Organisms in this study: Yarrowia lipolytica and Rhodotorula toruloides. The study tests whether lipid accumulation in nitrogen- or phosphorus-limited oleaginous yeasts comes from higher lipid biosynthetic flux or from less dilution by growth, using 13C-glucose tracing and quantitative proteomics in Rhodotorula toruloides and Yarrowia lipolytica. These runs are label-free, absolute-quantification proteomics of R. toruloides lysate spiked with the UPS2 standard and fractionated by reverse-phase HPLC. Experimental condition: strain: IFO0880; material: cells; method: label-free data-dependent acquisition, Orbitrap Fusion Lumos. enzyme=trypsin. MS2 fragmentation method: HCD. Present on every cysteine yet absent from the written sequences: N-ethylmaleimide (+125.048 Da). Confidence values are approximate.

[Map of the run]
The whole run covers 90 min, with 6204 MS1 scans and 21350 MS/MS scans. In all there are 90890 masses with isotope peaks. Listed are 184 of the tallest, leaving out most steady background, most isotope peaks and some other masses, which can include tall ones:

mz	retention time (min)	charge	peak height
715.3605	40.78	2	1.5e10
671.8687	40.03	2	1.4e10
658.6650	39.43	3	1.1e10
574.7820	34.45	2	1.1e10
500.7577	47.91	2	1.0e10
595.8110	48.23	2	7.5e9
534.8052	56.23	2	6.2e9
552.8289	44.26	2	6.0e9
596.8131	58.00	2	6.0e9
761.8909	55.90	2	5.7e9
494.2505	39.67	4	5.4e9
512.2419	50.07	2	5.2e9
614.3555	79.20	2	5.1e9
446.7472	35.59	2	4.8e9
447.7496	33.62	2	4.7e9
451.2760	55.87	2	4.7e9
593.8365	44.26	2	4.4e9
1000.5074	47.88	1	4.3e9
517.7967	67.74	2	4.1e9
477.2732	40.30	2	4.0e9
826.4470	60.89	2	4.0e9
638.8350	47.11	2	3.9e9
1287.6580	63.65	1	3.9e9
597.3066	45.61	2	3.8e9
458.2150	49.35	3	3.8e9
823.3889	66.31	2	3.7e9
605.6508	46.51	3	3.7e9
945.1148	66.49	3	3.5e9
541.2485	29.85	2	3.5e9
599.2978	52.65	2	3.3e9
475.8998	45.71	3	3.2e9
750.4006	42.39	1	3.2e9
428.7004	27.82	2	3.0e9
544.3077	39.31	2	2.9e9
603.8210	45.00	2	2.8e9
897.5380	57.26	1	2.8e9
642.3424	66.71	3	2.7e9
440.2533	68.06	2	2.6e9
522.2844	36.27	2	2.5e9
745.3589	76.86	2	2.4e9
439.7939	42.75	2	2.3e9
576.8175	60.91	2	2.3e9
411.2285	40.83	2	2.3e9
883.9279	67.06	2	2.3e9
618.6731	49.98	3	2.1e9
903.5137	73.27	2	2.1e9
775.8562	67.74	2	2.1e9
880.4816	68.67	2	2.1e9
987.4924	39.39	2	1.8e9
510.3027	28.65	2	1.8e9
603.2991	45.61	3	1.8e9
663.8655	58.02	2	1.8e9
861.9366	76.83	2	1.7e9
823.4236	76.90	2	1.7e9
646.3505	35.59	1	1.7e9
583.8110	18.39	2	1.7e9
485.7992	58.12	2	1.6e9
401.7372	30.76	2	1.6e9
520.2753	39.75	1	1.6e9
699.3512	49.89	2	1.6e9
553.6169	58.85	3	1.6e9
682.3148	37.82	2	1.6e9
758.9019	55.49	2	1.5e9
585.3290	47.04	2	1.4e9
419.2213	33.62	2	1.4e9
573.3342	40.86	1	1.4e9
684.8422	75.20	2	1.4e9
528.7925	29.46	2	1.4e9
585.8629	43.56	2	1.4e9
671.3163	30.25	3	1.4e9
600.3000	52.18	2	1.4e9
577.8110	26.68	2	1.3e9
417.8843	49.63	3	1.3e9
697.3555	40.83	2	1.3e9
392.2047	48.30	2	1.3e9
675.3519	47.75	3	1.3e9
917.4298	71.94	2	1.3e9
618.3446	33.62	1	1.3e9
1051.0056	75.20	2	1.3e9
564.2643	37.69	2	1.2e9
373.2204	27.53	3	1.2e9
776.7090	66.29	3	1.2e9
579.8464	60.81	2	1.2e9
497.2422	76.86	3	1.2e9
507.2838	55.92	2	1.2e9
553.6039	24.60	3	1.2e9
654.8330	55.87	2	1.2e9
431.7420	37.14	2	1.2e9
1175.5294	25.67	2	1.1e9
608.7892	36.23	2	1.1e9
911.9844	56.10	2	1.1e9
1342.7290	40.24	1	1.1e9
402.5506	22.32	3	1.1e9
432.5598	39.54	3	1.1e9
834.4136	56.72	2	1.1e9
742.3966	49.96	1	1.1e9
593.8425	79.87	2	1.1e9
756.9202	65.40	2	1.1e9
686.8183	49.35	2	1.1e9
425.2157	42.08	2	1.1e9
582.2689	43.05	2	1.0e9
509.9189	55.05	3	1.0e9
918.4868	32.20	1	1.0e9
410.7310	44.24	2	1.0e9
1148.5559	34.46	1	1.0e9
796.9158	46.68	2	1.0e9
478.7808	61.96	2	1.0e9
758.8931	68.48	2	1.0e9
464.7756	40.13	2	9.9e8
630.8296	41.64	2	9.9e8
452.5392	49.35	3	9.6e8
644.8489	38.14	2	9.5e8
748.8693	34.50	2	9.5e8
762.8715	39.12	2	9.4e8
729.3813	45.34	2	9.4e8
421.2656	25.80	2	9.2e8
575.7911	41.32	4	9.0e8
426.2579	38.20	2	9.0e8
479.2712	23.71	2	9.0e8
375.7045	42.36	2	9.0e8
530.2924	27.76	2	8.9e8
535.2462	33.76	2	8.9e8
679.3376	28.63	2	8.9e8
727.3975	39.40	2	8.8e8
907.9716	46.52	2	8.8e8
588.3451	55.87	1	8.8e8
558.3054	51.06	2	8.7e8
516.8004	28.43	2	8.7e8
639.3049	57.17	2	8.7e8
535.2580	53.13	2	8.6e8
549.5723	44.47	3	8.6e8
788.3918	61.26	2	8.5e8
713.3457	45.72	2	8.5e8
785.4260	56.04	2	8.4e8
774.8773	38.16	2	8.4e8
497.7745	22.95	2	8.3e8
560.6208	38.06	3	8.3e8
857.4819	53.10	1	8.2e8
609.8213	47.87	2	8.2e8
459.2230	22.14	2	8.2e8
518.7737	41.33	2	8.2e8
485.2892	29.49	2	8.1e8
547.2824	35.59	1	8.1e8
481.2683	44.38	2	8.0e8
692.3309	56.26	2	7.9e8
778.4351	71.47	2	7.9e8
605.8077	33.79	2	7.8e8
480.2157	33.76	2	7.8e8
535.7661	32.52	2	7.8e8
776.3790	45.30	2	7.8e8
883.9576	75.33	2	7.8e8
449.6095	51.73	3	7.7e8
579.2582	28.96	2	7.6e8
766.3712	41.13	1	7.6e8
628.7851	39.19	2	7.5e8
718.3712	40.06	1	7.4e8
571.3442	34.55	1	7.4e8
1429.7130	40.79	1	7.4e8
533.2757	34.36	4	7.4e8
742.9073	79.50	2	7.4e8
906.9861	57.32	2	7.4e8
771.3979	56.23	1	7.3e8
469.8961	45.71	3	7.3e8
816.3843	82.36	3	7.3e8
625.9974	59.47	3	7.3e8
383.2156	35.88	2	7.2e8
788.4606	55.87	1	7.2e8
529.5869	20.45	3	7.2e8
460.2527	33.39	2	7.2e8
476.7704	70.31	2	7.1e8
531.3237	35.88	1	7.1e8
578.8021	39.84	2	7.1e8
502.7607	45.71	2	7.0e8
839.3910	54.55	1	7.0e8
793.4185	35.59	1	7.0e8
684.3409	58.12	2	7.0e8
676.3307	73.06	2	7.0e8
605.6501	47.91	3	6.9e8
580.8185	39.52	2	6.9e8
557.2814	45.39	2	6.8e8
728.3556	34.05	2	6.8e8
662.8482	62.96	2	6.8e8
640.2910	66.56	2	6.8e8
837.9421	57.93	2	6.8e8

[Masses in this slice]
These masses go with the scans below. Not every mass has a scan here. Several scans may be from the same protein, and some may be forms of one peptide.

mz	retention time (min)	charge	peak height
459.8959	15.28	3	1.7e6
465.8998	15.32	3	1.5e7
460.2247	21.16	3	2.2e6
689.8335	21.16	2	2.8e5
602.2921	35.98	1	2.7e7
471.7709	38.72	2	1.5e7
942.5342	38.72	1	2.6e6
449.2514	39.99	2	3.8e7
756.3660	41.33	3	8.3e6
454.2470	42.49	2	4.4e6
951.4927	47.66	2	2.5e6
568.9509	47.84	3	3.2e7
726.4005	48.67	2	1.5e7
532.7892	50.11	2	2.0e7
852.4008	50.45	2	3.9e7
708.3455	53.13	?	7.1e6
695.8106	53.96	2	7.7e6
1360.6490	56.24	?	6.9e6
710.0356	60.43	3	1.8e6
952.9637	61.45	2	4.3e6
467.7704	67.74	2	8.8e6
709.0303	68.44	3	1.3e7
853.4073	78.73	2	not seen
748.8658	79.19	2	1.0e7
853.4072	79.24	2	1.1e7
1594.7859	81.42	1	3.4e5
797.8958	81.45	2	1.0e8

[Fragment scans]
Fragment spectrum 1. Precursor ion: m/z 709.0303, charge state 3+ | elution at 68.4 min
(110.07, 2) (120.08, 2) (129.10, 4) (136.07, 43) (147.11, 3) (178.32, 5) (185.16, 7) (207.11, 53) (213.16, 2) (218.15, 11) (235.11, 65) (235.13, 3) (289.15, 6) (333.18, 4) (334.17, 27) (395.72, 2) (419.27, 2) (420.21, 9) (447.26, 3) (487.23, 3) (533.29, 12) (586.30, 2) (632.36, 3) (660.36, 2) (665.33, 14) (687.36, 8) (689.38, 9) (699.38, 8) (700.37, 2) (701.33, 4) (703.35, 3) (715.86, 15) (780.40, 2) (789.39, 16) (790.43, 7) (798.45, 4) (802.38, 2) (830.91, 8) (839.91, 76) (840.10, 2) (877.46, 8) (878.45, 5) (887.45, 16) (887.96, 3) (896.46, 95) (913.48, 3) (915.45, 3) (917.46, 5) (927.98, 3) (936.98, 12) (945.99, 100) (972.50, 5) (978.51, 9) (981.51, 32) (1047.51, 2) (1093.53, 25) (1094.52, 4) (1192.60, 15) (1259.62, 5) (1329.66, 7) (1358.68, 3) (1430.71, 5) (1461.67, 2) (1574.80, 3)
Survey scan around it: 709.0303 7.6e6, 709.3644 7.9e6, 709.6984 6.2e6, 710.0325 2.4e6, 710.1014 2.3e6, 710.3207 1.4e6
Candidate: YAVLTFTHVDTSTGVLSDAK
Probability: 99%
Source protein: alanine--glyoxylate transaminase (Rt10032_c06g2900, A0A511KES7)
Marked peaks: 945.99: y18^2 | 896.46: y17^2 | 839.91: y16^2 | 235.11: b2 | 207.11: a2 | 136.07: imm(Y) | 981.51: y19^2 | 334.17: b3 | 1093.53: y11 | 887.45: y17-H2O^2 | 789.39: y15^2 | 715.86: y14^2 | 1192.60: y12 | 665.33: y13^2 | 533.29: y5 | 936.98: y18-H2O^2 | 218.15: y2 | 978.51: y10 | 689.38: y7 | 420.21: y4 | 830.91: y16-H2O^2 | 877.46: y9 | 1329.66: y13 | 185.16: internal-VL-CO | 790.43: y8 | 1430.71: y14 | 972.50: y19-H2O^2 | 333.18: y3 | 129.10: y1-H2O | 632.36: y6 | 487.23: internal-TFTH | 147.11: y1 | 447.26: b4 | 703.35: precursor-NH3^3 | 213.16: internal-VL | 419.27: a4 | 120.08: imm(F) | 395.72: y8^2 | 110.07: imm(H)

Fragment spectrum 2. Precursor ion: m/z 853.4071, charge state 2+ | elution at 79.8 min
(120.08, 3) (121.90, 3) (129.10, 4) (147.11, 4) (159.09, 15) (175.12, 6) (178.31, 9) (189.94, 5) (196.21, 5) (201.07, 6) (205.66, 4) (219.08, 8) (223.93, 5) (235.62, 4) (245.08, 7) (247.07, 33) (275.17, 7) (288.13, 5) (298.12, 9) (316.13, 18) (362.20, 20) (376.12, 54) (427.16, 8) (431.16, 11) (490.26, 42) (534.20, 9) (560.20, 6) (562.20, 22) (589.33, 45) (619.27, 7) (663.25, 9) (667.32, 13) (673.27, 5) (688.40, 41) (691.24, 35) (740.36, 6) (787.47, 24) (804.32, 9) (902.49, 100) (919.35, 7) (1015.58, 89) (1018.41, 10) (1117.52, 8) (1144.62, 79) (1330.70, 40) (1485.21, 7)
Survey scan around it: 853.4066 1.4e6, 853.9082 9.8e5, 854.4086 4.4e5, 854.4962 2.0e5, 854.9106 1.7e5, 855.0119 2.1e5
Candidate: MDEWEIDVVVGASQK
Probability: 99%
Source protein: alanine--glyoxylate transaminase (Rt10032_c06g2900, A0A511KES7) (or a close relative)
Marked peaks: 902.49: y9 | 1015.58: y10 | 1144.62: y11 | 376.12: b3 | 589.33: y6 | 490.26: y5 | 688.40: y7 | 1330.70: y12 | 691.24: b5 | 247.07: b2 | 787.47: y8 | 562.20: b4 | 362.20: y3 | 316.13: internal-EW | 159.09: imm(W) | 431.16: internal-DEW | 1018.41: b8 | 534.20: a4 | 804.32: b6 | 298.12: internal-EW-H2O | 663.25: a5 | 219.08: a2 | 245.08: internal-DE | 919.35: b7 | 275.17: y2 | 560.20: internal-DEWE | 288.13: internal-EW-CO | 147.11: y1 | 129.10: y1-H2O

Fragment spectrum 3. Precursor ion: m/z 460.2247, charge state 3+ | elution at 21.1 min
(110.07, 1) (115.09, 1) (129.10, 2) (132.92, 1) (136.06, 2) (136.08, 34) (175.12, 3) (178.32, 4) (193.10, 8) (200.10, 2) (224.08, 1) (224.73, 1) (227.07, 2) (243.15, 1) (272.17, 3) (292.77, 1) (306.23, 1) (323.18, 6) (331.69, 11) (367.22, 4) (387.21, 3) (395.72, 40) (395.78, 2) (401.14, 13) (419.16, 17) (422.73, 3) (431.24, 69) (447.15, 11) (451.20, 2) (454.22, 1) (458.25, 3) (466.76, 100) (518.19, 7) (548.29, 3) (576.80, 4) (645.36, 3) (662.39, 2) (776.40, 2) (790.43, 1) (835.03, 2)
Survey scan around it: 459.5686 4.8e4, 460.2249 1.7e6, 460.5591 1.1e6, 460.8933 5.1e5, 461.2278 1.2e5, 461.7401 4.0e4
Candidate: [-17.0265]-QDGYAAGAPHRPR
Probability: 99%
Source protein: CDC24 calponin (FGENESH: predicted gene_13.107, A0A0K3CT66)
Marked peaks: 466.76: y9^2 | 431.24: y8^2 | 395.72: y7^2 | 136.08: imm(Y) | 419.16: a4 | 331.69: y5^2 | 447.15: b4 | 518.19: b5 | 323.18: y5-NH3^2 | 367.22: y6^2 | 576.80: y11^2 | 422.73: y8-NH3^2 | 645.36: y5-NH3 | 548.29: y10^2 | 175.12: y1 | 458.25: y9-NH3^2 | 272.17: y2 | 387.21: y7-NH3^2 | 227.07: b2 | 200.10: internal-AAG | 662.39: y5 | 454.22: precursor-H2O^3 | 790.43: y7 | 110.07: imm(H)

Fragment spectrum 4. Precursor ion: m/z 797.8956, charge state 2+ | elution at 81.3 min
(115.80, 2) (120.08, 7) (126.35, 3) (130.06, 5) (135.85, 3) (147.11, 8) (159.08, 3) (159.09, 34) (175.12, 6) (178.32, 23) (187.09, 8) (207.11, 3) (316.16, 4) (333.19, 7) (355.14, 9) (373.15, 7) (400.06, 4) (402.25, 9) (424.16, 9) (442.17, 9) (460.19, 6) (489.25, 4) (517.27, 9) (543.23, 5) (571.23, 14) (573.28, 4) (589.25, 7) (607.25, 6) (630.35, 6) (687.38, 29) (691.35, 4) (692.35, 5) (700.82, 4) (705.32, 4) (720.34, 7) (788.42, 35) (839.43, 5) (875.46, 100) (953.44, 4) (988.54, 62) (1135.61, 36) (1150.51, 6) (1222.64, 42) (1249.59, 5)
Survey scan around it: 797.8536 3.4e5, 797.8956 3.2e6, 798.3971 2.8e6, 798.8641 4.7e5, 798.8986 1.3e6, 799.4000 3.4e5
Candidate: EGWSFLSTGLDVQR
Probability: 99%
Source protein: alanine--glyoxylate transaminase (Rt10032_c06g2900, A0A511KES7)
Marked peaks: 875.46: y8 | 988.54: y9 | 1222.64: y11 | 1135.61: y10 | 788.42: y7 | 159.09: imm(W) | 687.38: y6 | 402.25: y3 | 517.27: y4 | 355.14: b3-H2O | 442.17: b4-H2O | 373.15: b3 | 720.34: b6 | 120.08: imm(F) | 589.25: b5-H2O | 460.19: b4 | 607.25: b5 | 175.12: y1 | 630.35: y5 | 159.08: a2

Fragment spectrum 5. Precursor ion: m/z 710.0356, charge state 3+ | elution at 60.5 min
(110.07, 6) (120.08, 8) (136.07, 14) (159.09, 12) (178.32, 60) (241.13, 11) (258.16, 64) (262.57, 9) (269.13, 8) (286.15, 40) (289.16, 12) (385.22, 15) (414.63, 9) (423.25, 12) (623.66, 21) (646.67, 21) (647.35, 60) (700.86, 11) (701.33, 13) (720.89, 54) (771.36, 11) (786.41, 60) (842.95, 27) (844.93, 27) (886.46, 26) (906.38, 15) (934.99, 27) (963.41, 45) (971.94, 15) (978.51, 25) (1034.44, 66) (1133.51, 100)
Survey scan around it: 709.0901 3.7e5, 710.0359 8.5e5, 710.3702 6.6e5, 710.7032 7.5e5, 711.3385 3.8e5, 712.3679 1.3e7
Candidate: ATSPSIMFPPARPASSLAGGGR
Probability: 90%
Source protein: Proteophosphoglycan ppg4 (FGENESH: predicted gene_6.331, A0A0K3CF14)
Marked peaks: 647.35: y14^2 | 786.41: y16^2 | 720.89: y15^2 | 842.95: y17^2 | 934.99: y19^2 | 886.46: y18^2 | 978.51: y20^2 | 289.16: y3 | 120.08: imm(F)

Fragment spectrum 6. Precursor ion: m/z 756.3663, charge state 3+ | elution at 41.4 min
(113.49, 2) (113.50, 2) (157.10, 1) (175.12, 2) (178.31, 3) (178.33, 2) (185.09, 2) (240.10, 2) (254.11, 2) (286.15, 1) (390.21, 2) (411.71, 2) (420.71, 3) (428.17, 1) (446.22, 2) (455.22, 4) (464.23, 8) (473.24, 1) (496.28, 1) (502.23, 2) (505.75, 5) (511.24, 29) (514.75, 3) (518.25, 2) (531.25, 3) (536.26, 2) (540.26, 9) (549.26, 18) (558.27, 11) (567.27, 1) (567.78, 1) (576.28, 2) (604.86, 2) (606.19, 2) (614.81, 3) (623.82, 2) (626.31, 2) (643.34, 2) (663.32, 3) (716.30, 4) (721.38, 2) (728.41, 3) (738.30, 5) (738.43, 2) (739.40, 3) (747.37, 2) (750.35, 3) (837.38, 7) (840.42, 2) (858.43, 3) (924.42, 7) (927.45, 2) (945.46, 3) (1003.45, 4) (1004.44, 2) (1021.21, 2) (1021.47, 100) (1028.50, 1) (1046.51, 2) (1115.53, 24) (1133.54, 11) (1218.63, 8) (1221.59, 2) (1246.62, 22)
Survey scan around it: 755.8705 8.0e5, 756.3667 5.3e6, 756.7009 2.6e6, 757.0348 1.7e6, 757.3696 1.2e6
Candidate: ERPISSSTSTSIPSSSSWSQR
Probability: 99%
Source protein: Proteophosphoglycan ppg4 (FGENESH: predicted gene_6.331, A0A0K3CF14)
Marked peaks: 1021.47: y9 | 511.24: y9^2 | 1115.53: b11-H2O | 1246.62: b12 | 558.27: y4-H2O | 1133.54: b11 | 1218.63: a12 | 464.23: b9-H2O^2 | 924.42: y8 | 837.38: y7 | 1003.45: y9-H2O | 750.35: y6 | 514.75: b10-H2O^2 | 858.43: b8 | 663.32: y5 | 945.46: b9 | 614.81: b12-H2O^2 | 420.71: b8-H2O^2 | 390.21: y3 | 185.09: internal-PS | 927.45: b9-H2O | 175.12: y1 | 1221.59: y11 | 1046.51: b10 | 1004.44: y9-NH3 | 623.82: b12^2 | 840.42: b8-H2O | 502.23: y9-H2O^2 | 576.28: y4 | 473.24: b9^2 | 286.15: b2 | 157.10: internal-PS-CO | 1028.50: b10-H2O | 567.27: b11^2 | 496.28: b4 | 567.78: y10^2

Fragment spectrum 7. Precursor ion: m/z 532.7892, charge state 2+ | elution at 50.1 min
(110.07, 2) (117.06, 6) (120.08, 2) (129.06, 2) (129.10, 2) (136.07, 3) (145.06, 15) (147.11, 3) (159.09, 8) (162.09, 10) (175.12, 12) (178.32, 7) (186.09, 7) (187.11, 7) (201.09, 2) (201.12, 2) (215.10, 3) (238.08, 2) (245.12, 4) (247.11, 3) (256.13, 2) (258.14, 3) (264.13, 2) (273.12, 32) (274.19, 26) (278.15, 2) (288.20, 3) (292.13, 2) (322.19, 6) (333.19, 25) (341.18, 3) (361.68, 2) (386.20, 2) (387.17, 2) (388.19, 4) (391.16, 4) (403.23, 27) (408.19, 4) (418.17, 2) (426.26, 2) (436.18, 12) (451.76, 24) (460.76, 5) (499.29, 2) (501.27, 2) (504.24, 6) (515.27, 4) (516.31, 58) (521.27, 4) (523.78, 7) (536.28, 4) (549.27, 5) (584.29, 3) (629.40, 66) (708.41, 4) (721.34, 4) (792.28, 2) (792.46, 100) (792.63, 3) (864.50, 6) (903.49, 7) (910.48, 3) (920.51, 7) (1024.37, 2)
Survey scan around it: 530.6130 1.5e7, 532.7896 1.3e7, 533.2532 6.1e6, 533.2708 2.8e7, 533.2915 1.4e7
Candidate: SGQYLLEVR
Probability: 99%
Source protein: CDC24 calponin (FGENESH: predicted gene_13.107, A0A0K3CT66)
Marked peaks: 792.46: y6 | 629.40: y5 | 516.31: y4 | 273.12: b3 | 403.23: y3 | 274.19: y2 | 451.76: y7-H2O^2 | 145.06: b2 | 175.12: y1 | 436.18: b4 | 186.09: internal-GQ | 903.49: y7-NH3 | 920.51: y7 | 523.78: precursor-H2O^2 | 117.06: a2 | 549.27: b5 | 460.76: y7^2 | 521.27: a5 | 408.19: a4 | 245.12: a3 | 136.07: imm(Y) | 418.17: b4-H2O | 499.29: y4-NH3 | 292.13: internal-QY | 264.13: internal-QY-CO | 386.20: y3-NH3

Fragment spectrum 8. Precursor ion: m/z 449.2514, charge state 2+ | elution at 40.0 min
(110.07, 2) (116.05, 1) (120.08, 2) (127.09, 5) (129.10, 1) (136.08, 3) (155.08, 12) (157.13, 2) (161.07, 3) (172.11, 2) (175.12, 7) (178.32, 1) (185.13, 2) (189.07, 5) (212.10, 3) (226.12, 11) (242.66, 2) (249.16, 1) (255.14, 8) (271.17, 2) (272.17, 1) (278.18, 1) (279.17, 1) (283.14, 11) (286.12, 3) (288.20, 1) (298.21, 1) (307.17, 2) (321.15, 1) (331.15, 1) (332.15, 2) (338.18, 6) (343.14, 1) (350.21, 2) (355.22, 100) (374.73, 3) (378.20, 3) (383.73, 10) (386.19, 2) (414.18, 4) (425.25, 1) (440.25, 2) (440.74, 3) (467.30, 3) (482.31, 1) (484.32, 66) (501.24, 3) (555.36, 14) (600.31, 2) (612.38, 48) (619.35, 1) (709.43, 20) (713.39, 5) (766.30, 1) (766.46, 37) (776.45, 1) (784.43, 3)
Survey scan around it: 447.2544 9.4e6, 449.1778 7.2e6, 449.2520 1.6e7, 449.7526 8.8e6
Candidate: MGPGAPVLR
Probability: 99%
Source protein: CDC24 calponin (FGENESH: predicted gene_13.107, A0A0K3CT66)
Marked peaks: 355.22: y7^2 | 484.32: y4 | 612.38: y6 | 766.46: y8 | 709.43: y7 | 555.36: y5 | 155.08: internal-GP | 226.12: internal-PGA | 283.14: internal-GPGA | 383.73: y8^2 | 175.12: y1 | 127.09: internal-GP-CO | 189.07: b2 | 414.18: b5 | 212.10: internal-GPG | 440.74: precursor-NH3^2 | 286.12: b3 | 161.07: a2 | 467.30: y4-NH3 | 386.19: a5 | 440.25: precursor-H2O^2 | 242.66: y4^2 | 271.17: y2-NH3 | 288.20: y2 | 278.18: y5^2 | 343.14: b4
Apparently also in the isolation window: IALVNPDR, charge 2, m/z 449.26; its peaks: 185.13: b2 | 298.21: b3 | 501.24: y4 | 600.31: y5 | 713.39: y6 | 784.43: y7

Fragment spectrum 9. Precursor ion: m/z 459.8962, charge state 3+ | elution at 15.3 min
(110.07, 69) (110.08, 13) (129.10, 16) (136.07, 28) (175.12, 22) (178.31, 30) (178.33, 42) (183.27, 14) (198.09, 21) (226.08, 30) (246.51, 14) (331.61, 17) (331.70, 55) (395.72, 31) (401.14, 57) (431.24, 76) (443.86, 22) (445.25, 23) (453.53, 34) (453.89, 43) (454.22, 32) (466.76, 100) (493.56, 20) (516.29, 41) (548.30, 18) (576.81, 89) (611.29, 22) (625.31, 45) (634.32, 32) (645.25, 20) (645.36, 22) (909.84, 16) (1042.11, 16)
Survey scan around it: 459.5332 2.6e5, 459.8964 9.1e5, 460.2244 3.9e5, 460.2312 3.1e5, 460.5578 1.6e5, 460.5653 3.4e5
Against scan 3, this peptide measures about 0.99 Da lighter. Recurring here: scan 3's y1, y5^2, y7^2, y8^2, y9^2, y10^2 and y11^2. Shifted by that mass: that scan's b2 to 226.08.
Candidate: QD[-18.0106]GYAAGAPHRPR
Probability: 90%
Source protein: CDC24 calponin (FGENESH: predicted gene_13.107, A0A0K3CT66)
Marked peaks: 466.76: y9^2 | 576.81: y11^2 | 431.24: y8^2 | 110.07: imm(H) | 331.70: y5^2 | 625.31: y12^2 | 453.89: precursor-H2O^3 | 454.22: precursor-NH3^3 | 395.72: y7^2 | 226.08: b2 | 136.07: imm(Y) | 645.36: y5-NH3 | 175.12: y1 | 198.09: a2 | 645.25: b7 | 548.30: y10^2

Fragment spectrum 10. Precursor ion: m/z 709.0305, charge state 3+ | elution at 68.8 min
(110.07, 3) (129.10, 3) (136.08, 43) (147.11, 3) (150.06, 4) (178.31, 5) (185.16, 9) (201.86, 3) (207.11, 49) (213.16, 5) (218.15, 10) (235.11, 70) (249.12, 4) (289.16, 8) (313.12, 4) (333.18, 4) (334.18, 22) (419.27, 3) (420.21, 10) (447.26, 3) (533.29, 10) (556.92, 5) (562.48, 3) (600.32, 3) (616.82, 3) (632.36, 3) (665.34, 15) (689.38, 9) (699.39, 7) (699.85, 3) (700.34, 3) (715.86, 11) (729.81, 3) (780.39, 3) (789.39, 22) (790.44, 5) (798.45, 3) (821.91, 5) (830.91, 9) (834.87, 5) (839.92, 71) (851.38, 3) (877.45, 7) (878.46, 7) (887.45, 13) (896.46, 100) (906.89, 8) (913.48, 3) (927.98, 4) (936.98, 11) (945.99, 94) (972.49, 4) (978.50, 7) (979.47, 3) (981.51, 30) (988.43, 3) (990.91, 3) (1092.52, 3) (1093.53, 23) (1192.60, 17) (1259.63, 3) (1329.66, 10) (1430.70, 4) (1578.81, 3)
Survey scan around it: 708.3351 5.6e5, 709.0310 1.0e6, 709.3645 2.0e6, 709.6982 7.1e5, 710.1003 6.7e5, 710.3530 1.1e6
The same precursor as scan 1 and at about the same time. Recurring here: scan 1's y13^2, y14, y14^2, y15^2, y16^2, y17^2, y18^2 and y19^2.
Candidate: YAVLTFTHVDTSTGVLSDAK
Probability: 99%
Source protein: alanine--glyoxylate transaminase (Rt10032_c06g2900, A0A511KES7)
Marked peaks: 896.46: y17^2 | 945.99: y18^2 | 839.92: y16^2 | 235.11: b2 | 207.11: a2 | 136.08: imm(Y) | 981.51: y19^2 | 1093.53: y11 | 334.18: b3 | 789.39: y15^2 | 1192.60: y12 | 665.34: y13^2 | 887.45: y17-H2O^2 | 715.86: y14^2 | 936.98: y18-H2O^2 | 218.15: y2 | 533.29: y5 | 420.21: y4 | 1329.66: y13 | 830.91: y16-H2O^2 | 185.16: internal-VL-CO | 689.38: y7 | 978.50: y10 | 878.46: y9+i | 877.45: y9 | 790.44: y8 | 213.16: internal-VL | 1430.70: y14 | 249.12: internal-TF | 333.18: y3 | 632.36: y6 | 110.07: imm(H) | 147.11: y1 | 419.27: a4 | 129.10: y1-H2O | 447.26: b4 | 780.39: y15-H2O^2

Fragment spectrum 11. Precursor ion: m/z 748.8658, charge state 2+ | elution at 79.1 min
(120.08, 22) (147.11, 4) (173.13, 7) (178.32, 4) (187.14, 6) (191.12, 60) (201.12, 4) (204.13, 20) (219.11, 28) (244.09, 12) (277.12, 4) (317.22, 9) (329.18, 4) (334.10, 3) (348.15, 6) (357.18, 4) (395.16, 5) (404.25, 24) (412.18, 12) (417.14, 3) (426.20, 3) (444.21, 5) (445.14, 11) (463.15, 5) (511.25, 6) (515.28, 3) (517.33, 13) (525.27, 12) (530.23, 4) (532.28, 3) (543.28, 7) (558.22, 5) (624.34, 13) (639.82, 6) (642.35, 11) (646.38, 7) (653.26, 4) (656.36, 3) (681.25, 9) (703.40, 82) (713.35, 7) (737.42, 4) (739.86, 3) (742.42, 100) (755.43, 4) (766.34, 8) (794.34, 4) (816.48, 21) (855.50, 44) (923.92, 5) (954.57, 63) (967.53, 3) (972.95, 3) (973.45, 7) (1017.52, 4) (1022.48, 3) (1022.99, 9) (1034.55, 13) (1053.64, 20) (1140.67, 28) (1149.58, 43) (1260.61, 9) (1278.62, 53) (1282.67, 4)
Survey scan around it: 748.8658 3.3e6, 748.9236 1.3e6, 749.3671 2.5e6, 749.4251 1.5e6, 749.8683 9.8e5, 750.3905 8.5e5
Candidate: AFEDW[+31.9898]IGEISLGK
Probability: 90%
Source protein: alanine--glyoxylate transaminase (Rt10032_c06g2900, A0A511KES7)
Marked peaks: 703.40: y7 | 191.12: a2 | 1278.62: y11 | 1149.58: y10 | 219.11: b2 | 404.25: y4 | 120.08: imm(F) | 816.48: y8 | 204.13: y2 | 1034.55: y9 | 517.33: y5 | 1260.61: y11-H2O | 681.25: b5 | 317.22: y3 | 766.34: a6 | 173.13: internal-IS-CO | 713.35: y12^2 | 646.38: y6 | 639.82: y11^2 | 348.15: b3 | 277.12: internal-FE | 1017.52: y9-NH3 | 201.12: internal-IS | 794.34: b6 | 653.26: a5 | 147.11: y1 | 739.86: precursor-H2O^2 | 334.10: internal-DW[+31.9898]

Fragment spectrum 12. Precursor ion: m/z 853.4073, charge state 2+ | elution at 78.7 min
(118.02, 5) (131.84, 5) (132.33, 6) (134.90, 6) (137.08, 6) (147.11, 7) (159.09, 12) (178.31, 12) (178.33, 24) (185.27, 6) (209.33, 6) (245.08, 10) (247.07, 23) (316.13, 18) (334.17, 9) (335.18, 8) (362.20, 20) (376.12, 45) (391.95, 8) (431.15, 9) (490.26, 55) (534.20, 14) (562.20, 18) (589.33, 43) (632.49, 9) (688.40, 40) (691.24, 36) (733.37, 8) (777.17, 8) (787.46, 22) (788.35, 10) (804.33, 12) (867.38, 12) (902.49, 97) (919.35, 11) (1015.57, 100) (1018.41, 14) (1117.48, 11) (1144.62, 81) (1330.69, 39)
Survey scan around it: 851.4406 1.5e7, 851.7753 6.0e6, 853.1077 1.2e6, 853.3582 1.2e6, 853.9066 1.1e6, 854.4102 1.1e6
Same precursor as scan 2. Shared peaks include scan 2's y5, y6, y7, y8, y9, y10, y11 and y12.
Candidate: MDEWEIDVVVGASQK
Probability: 99%
Source protein: alanine--glyoxylate transaminase (Rt10032_c06g2900, A0A511KES7) (or a close relative)
Marked peaks: 1015.57: y10 | 902.49: y9 | 1144.62: y11 | 490.26: y5 | 376.12: b3 | 589.33: y6 | 688.40: y7 | 1330.69: y12 | 691.24: b5 | 247.07: b2 | 787.46: y8 | 362.20: y3 | 316.13: internal-EW | 562.20: b4 | 1018.41: b8 | 534.20: a4 | 159.09: imm(W) | 1117.48: b9 | 919.35: b7 | 245.08: internal-DE | 431.15: internal-DEW | 147.11: y1

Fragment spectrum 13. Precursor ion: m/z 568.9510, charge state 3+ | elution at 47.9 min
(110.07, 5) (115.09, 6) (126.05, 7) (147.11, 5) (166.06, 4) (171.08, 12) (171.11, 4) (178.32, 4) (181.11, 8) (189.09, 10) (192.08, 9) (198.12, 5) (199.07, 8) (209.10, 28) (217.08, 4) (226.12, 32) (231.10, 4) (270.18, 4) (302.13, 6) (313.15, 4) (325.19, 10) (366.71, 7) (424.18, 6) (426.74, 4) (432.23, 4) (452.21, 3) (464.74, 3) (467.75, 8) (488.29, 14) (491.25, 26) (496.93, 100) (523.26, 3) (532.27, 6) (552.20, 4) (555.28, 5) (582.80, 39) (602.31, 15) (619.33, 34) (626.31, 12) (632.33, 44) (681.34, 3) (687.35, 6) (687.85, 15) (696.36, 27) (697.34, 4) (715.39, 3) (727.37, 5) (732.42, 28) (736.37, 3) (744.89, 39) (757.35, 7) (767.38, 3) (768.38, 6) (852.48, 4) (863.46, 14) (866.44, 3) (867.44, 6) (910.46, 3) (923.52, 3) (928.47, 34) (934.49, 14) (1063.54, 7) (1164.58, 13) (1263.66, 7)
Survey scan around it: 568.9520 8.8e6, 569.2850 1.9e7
Candidate: ESPQVTEAMLMNRAK
Probability: 99%
Source protein: a variant or close relative of alanine--glyoxylate transaminase (Rt10032_c06g2900, A0A511KES7)
Marked peaks: 496.93: y13^3 | 632.33: y11^2 | 744.89: y13^2 | 582.80: y10^2 | 619.33: y5 | 226.12: internal-PQ | 732.42: y6 | 696.36: y12^2 | 687.85: y12-NH3^2 | 602.31: y5-NH3 | 934.49: y8 | 863.46: y7 | 488.29: y4 | 1164.58: y10 | 626.31: internal-PQVTEA | 325.19: internal-PQV | 189.09: a2 | 199.07: b2-H2O | 467.75: y8^2 | 1263.66: y11 | 1063.54: y9 | 366.71: y6^2 | 687.35: y12-H2O^2 | 302.13: internal-TEA | 424.18: b4-H2O | 532.27: y9^2 | 198.12: internal-PQ-CO | 555.28: internal-PQVTE | 147.11: y1 | 432.23: y7^2 | 313.15: internal-SPQ | 217.08: b2 | 231.10: internal-TE | 715.39: y6-NH3 | 736.37: y13-NH3^2

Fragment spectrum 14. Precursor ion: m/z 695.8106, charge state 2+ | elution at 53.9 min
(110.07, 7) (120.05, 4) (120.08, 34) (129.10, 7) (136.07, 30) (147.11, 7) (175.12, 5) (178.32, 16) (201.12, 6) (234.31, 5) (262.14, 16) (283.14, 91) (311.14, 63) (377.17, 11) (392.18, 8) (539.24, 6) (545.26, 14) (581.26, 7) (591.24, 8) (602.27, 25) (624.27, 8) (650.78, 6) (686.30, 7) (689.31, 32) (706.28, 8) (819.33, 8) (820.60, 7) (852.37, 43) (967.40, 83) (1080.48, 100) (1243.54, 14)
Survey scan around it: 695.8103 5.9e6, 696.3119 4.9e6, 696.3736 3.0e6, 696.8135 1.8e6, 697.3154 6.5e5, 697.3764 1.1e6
Candidate: FYIDYSGPAN[+0.9840]DK
Probability: 99%
Source protein: RHTO0S15e03268g1_1 (RHTO0S_15e03268g, A0A061BJ05)
Marked peaks: 1080.48: y10 | 283.14: a2 | 967.40: y9 | 311.14: b2 | 852.37: y8 | 120.08: imm(F) | 689.31: y7 | 136.07: imm(Y) | 602.27: y6 | 262.14: y2 | 545.26: y5 | 1243.54: y11 | 377.17: y3 | 392.18: internal-YID | 129.10: y1-H2O | 147.11: y1 | 539.24: b4

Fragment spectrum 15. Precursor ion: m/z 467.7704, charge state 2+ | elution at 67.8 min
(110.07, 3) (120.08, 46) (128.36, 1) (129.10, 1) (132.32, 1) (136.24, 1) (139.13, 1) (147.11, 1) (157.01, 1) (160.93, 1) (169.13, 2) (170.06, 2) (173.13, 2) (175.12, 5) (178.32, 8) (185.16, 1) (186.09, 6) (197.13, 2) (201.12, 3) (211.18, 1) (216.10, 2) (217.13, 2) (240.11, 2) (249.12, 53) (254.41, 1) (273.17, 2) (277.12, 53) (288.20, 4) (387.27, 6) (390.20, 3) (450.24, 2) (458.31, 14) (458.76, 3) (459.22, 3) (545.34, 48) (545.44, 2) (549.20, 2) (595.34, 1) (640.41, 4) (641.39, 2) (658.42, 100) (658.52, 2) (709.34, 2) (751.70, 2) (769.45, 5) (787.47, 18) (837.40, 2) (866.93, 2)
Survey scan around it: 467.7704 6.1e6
Candidate: FELSAVLR
Probability: 99%
Source protein: alanine--glyoxylate transaminase (Rt10032_c06g2900, A0A511KES7)
Marked peaks: 658.42: y6 | 249.12: a2 | 277.12: b2 | 545.34: y5 | 120.08: imm(F) | 787.47: y7 | 458.31: y4 | 387.27: y3 | 769.45: y7-H2O | 175.12: y1 | 288.20: y2 | 640.41: y6-H2O | 390.20: b3 | 459.22: b4-H2O | 458.76: precursor-H2O^2 | 201.12: internal-LS | 173.13: internal-LS-CO | 641.39: y6-NH3 | 273.17: y5^2

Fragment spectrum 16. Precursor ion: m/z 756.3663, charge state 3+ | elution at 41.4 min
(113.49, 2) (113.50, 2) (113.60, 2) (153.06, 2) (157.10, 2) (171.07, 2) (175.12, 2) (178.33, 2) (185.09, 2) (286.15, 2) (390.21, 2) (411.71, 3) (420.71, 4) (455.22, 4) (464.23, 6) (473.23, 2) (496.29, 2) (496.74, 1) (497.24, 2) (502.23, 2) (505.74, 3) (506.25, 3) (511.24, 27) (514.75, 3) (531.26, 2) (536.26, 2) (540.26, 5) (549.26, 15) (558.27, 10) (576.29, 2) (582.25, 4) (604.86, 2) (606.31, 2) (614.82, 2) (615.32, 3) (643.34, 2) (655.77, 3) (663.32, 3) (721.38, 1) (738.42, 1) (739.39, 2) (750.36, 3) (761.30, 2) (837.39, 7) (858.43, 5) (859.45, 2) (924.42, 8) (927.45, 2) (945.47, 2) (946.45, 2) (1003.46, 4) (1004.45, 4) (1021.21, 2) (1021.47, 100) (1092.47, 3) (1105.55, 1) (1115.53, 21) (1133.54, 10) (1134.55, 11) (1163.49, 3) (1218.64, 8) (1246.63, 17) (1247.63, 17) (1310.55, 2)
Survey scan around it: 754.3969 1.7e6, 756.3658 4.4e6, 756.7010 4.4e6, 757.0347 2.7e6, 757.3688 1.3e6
Same precursor as scan 6 and at about the same time. Shared peaks include that scan's y3, y4, y5, y6, y7, y8, y9 and y9^2.
Candidate: ERPISSSTSTSIPSSSSWSQR
Probability: 99%
Source protein: Proteophosphoglycan ppg4 (FGENESH: predicted gene_6.331, A0A0K3CF14)
Marked peaks: 1021.47: y9 | 511.24: y9^2 | 1115.53: b11-H2O | 1247.63: b12+i | 1246.63: b12 | 1134.55: y10 | 1133.54: b11 | 558.27: y4-H2O | 1218.64: a12 | 924.42: y8 | 837.39: y7 | 464.23: b9-H2O^2 | 858.43: b8 | 1004.45: y9-NH3 | 420.71: b8-H2O^2 | 1003.46: y9-H2O | 663.32: y5 | 514.75: b10-H2O^2 | 750.36: y6 | 945.47: b9 | 390.21: y3 | 185.09: internal-PS | 175.12: y1 | 927.45: b9-H2O | 502.23: y9-H2O^2 | 473.23: b9^2 | 496.29: b4 | 576.29: y4 | 157.10: internal-PS-CO | 286.15: b2 | 614.82: b12-H2O^2 | 1105.55: a11

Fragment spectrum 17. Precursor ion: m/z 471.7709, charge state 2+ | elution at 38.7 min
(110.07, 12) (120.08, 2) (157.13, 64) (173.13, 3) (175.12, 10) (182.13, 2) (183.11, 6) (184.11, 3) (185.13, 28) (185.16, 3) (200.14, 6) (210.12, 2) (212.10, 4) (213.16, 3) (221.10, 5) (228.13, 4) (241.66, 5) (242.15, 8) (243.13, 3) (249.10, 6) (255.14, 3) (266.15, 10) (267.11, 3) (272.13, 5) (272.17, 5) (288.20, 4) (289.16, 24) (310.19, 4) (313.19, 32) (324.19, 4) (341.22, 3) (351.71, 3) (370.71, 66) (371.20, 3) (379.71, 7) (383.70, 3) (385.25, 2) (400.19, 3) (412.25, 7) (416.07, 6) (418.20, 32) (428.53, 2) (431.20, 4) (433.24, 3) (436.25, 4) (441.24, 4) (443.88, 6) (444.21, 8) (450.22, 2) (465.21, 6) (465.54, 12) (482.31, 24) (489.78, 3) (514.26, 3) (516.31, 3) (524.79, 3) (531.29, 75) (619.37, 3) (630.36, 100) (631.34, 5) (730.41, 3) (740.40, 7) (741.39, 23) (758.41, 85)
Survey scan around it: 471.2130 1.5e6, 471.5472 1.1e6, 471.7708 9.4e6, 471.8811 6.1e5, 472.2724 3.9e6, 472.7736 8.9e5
Candidate: ALQVLENR
Probability: 99%
Source protein: alanine--glyoxylate transaminase (Rt10032_c06g2900, A0A511KES7)
Marked peaks: 630.36: y5 | 758.41: y6 | 531.29: y4 | 370.71: y6-H2O^2 | 157.13: a2 | 418.20: y3 | 313.19: b3 | 185.13: b2 | 289.16: y2 | 741.39: y6-NH3 | 266.15: y4^2 | 175.12: y1 | 242.15: internal-LQ | 740.40: y6-H2O | 379.71: y6^2 | 412.25: b4 | 200.14: internal-QV-CO | 272.13: y2-NH3 | 228.13: internal-QV | 436.25: y7^2 | 213.16: internal-VL | 341.22: internal-LQV | 371.20: y6-NH3^2 | 185.16: internal-VL-CO | 243.13: internal-LE | 400.19: y3-H2O | 514.26: y4-NH3

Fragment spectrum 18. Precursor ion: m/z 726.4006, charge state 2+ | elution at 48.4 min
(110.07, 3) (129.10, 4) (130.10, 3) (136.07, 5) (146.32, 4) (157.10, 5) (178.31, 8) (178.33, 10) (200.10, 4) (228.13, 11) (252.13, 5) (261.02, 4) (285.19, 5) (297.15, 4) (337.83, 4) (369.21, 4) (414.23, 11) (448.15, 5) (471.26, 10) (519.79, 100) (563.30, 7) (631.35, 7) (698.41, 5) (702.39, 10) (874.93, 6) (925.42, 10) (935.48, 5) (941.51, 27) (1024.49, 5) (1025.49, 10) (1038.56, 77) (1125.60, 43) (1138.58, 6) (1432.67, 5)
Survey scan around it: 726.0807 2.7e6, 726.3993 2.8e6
Candidate: GGLVSPPAAAGAASAVR
Probability: 90%
Source protein: CDC24 calponin (FGENESH: predicted gene_13.107, A0A0K3CT66)
Marked peaks: 519.79: y12^2 | 1038.56: y12 | 1125.60: y13 | 941.51: y11 | 414.23: b5 | 228.13: b3 | 702.39: y8 | 471.26: y11^2 | 563.30: y13^2 | 631.35: y7 | 200.10: internal-AAG

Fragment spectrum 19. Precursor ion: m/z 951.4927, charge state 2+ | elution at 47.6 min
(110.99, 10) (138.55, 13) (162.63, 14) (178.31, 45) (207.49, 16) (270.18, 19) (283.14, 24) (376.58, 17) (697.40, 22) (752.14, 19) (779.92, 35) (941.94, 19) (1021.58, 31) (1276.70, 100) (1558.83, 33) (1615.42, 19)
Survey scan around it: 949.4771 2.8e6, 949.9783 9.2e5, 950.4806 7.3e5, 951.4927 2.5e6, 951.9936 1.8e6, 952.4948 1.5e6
Candidate: NQTPGQPGTPNLPSQPLR
Probability: 60%
Source protein: CDC24 calponin (FGENESH: predicted gene_13.107, A0A0K3CT66), if the peptide is right
Marked peaks: 1276.70: y12 | 779.92: y15^2 | 1558.83: y15 | 1021.58: y9 | 283.14: internal-PGQ | 697.40: y6

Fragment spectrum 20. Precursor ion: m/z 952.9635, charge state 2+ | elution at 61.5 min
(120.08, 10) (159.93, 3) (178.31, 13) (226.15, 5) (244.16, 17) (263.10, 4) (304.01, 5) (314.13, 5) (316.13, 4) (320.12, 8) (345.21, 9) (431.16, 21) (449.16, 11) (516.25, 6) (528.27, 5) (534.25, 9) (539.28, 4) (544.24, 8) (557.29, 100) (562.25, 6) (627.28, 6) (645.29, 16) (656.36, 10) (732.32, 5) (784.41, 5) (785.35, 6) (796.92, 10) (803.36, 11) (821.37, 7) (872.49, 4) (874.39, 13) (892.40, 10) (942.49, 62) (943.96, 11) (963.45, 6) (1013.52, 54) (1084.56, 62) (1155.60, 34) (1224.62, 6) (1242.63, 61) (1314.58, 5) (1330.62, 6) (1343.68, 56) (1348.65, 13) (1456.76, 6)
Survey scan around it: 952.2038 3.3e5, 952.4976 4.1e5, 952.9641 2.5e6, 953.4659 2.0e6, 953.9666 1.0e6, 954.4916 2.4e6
Candidate: EGFDLTSAAAGTQVPDTPK
Probability: 99%
Source protein: Proteophosphoglycan ppg4 (FGENESH: predicted gene_6.331, A0A0K3CF14)
Marked peaks: 557.29: y5 | 942.49: y9 | 1084.56: y11 | 1242.63: y13 | 1343.68: y14 | 1013.52: y10 | 1155.60: y12 | 431.16: b4-H2O | 244.16: y2 | 645.29: b6-H2O | 1348.65: b14 | 874.39: b9-H2O | 803.36: b8-H2O | 943.96: precursor-H2O^2 | 449.16: b4 | 120.08: imm(F) | 656.36: y6 | 892.40: b9 | 345.21: y3 | 534.25: a5 | 544.24: b5-H2O | 320.12: internal-GFD | 821.37: b8 | 1224.62: y13-H2O | 1330.62: b14-H2O | 1456.76: y15 | 562.25: b5 | 963.45: b10 | 784.41: y7 | 226.15: y2-H2O | 732.32: b7-H2O | 314.13: internal-PDT | 539.28: y5-H2O | 316.13: b3-H2O

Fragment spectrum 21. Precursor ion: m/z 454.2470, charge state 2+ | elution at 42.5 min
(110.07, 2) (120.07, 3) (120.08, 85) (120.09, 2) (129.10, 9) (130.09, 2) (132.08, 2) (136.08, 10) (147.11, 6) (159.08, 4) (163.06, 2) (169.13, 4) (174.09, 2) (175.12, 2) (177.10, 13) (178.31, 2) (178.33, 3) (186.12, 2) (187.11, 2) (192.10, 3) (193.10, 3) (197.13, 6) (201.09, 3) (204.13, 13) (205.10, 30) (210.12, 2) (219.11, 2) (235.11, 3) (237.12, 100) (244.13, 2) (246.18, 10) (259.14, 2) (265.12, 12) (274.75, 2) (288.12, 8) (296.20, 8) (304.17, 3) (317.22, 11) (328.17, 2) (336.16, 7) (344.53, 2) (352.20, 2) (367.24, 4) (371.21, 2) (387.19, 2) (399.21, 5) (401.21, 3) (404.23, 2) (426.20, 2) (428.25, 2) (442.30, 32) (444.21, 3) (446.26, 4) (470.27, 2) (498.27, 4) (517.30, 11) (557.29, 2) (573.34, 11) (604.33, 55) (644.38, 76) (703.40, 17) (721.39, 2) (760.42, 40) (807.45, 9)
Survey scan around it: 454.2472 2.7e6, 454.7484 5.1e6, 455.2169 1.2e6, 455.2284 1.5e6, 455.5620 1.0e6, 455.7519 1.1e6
Candidate: FGVSAEIGK
Probability: 99%
Source protein: Proteophosphoglycan ppg4 (FGENESH: predicted gene_6.331, A0A0K3CF14)
Marked peaks: 120.08: imm(F) | 604.33: y6 | 760.42: y8 | 205.10: b2 | 703.40: y7 | 177.10: a2 | 204.13: y2 | 317.22: y3 | 517.30: y5 | 129.10: y1-H2O | 288.12: internal-SAE | 147.11: y1 | 446.26: y4 | 159.08: internal-SA | 304.17: b3 | 401.21: internal-SAEI | 201.09: internal-AE | 244.13: internal-GVS | 187.11: y2-NH3 | 130.09: y1-NH3 | 352.20: y7^2 | 428.25: y4-H2O | 387.19: internal-VSAE | 186.12: y2-H2O

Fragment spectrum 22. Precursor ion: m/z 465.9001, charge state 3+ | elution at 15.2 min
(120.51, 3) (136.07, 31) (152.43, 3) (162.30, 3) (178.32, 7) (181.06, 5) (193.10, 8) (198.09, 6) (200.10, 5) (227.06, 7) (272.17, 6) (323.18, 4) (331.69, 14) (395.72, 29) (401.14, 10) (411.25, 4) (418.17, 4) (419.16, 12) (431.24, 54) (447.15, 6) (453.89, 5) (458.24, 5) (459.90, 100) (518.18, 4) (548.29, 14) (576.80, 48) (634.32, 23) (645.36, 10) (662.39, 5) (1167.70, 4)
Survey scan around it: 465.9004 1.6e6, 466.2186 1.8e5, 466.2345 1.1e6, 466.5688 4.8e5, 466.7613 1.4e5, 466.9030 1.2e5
Relative to scan 3, this peptide measures about 17.03 Da heavier. Shared peaks include that scan's y2, y5, y5^2, y7^2, y8^2, y10^2 and y11^2.
Candidate: QDGYAAGAPHRPR
Probability: 99%
Source protein: CDC24 calponin (FGENESH: predicted gene_13.107, A0A0K3CT66)
Marked peaks: 459.90: precursor-H2O^3 | 431.24: y8^2 | 576.80: y11^2 | 136.07: imm(Y) | 395.72: y7^2 | 634.32: y12^2 | 548.29: y10^2 | 331.69: y5^2 | 645.36: y5-NH3 | 227.06: b2-NH3 | 272.17: y2 | 447.15: b4-NH3 | 662.39: y5 | 458.24: y9-NH3^2 | 200.10: internal-AAG | 323.18: y5-NH3^2 | 518.18: b5-NH3 | 411.25: y3-NH3

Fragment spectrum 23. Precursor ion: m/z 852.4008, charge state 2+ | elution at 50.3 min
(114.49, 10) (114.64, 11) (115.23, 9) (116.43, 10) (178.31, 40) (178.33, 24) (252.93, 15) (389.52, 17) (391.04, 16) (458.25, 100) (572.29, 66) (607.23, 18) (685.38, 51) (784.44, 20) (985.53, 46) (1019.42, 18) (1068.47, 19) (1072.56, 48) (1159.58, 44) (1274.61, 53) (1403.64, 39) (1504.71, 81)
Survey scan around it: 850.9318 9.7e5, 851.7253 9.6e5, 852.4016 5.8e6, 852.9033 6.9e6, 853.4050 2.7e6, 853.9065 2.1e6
Candidate: AQTEDSSSNVINPWR
Probability: 99%
Source protein: CDC24 calponin (FGENESH: predicted gene_13.107, A0A0K3CT66)
Marked peaks: 458.25: y3 | 1504.71: y13 | 572.29: y4 | 1274.61: y11 | 685.38: y5 | 1072.56: y9 | 985.53: y8 | 1159.58: y10 | 1403.64: y12 | 784.44: y6 | 1019.42: b10

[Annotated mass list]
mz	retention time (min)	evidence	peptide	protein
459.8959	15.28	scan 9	QD[-18.0106]GYAAGAPHRPR	CDC24 calponin (A0A0K3CT66)
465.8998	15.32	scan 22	QDGYAAGAPHRPR	CDC24 calponin (A0A0K3CT66)
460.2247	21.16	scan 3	[-17.0265]-QDGYAAGAPHRPR	CDC24 calponin (A0A0K3CT66)
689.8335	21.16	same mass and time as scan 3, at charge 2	[-17.0265]-QDGYAAGAPHRPR	CDC24 calponin (A0A0K3CT66)
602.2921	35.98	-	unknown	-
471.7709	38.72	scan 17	ALQVLENR	alanine--glyoxylate transaminase (A0A511KES7)
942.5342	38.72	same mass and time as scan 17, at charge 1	ALQVLENR	alanine--glyoxylate transaminase (A0A511KES7)
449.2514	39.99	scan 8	MGPGAPVLR	CDC24 calponin (A0A0K3CT66)
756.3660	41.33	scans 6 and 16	ERPISSSTSTSIPSSSSWSQR	Proteophosphoglycan ppg4 (A0A0K3CF14)
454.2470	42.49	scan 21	FGVSAEIGK	Proteophosphoglycan ppg4 (A0A0K3CF14)
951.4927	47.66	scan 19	NQTPGQPGTPNLPSQPLR (uncertain)	CDC24 calponin (A0A0K3CT66), if the peptide is right
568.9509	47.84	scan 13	ESPQVTEAMLMNRAK	a variant or close relative of alanine--glyoxylate transaminase (A0A511KES7)
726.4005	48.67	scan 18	GGLVSPPAAAGAASAVR	CDC24 calponin (A0A0K3CT66)
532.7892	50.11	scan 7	SGQYLLEVR	CDC24 calponin (A0A0K3CT66)
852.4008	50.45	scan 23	AQTEDSSSNVINPWR	CDC24 calponin (A0A0K3CT66)
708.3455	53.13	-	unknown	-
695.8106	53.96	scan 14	FYIDYSGPAN[+0.9840]DK	RHTO0S15e03268g1_1 (A0A061BJ05)
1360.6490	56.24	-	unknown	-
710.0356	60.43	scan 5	ATSPSIMFPPARPASSLAGGGR	Proteophosphoglycan ppg4 (A0A0K3CF14)
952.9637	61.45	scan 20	EGFDLTSAAAGTQVPDTPK	Proteophosphoglycan ppg4 (A0A0K3CF14)
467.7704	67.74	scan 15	FELSAVLR	alanine--glyoxylate transaminase (A0A511KES7)
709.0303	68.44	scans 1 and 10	YAVLTFTHVDTSTGVLSDAK	alanine--glyoxylate transaminase (A0A511KES7)
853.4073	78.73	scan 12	MDEWEIDVVVGASQK	alanine--glyoxylate transaminase (A0A511KES7) (or a close relative)
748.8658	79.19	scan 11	AFEDW[+31.9898]IGEISLGK	alanine--glyoxylate transaminase (A0A511KES7)
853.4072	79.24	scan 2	MDEWEIDVVVGASQK	alanine--glyoxylate transaminase (A0A511KES7) (or a close relative)
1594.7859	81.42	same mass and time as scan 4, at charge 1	EGWSFLSTGLDVQR	alanine--glyoxylate transaminase (A0A511KES7)
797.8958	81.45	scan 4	EGWSFLSTGLDVQR	alanine--glyoxylate transaminase (A0A511KES7)

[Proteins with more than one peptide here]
- Scans 1, 2, 4, 10, 11, 12, 13, 15 and 17: 7 peptides of alanine--glyoxylate transaminase (Rt10032_c06g2900, A0A511KES7) or of its close relatives.
- Scans 3, 7, 8, 9, 18, 22 and 23: 5 peptides of CDC24 calponin (FGENESH: predicted gene_13.107, A0A0K3CT66). These scans cover residues 578-586, 753-780, 865-873 and 985-1001 of its 1099 residues. Scan 19 may belong here too.
- Scans 5, 6, 16, 20 and 21: 4 peptides of Proteophosphoglycan ppg4 (FGENESH: predicted gene_6.331, A0A0K3CF14). These scans cover residues 11-32, 419-439, 692-710 and 1101-1109 of its 1643 residues.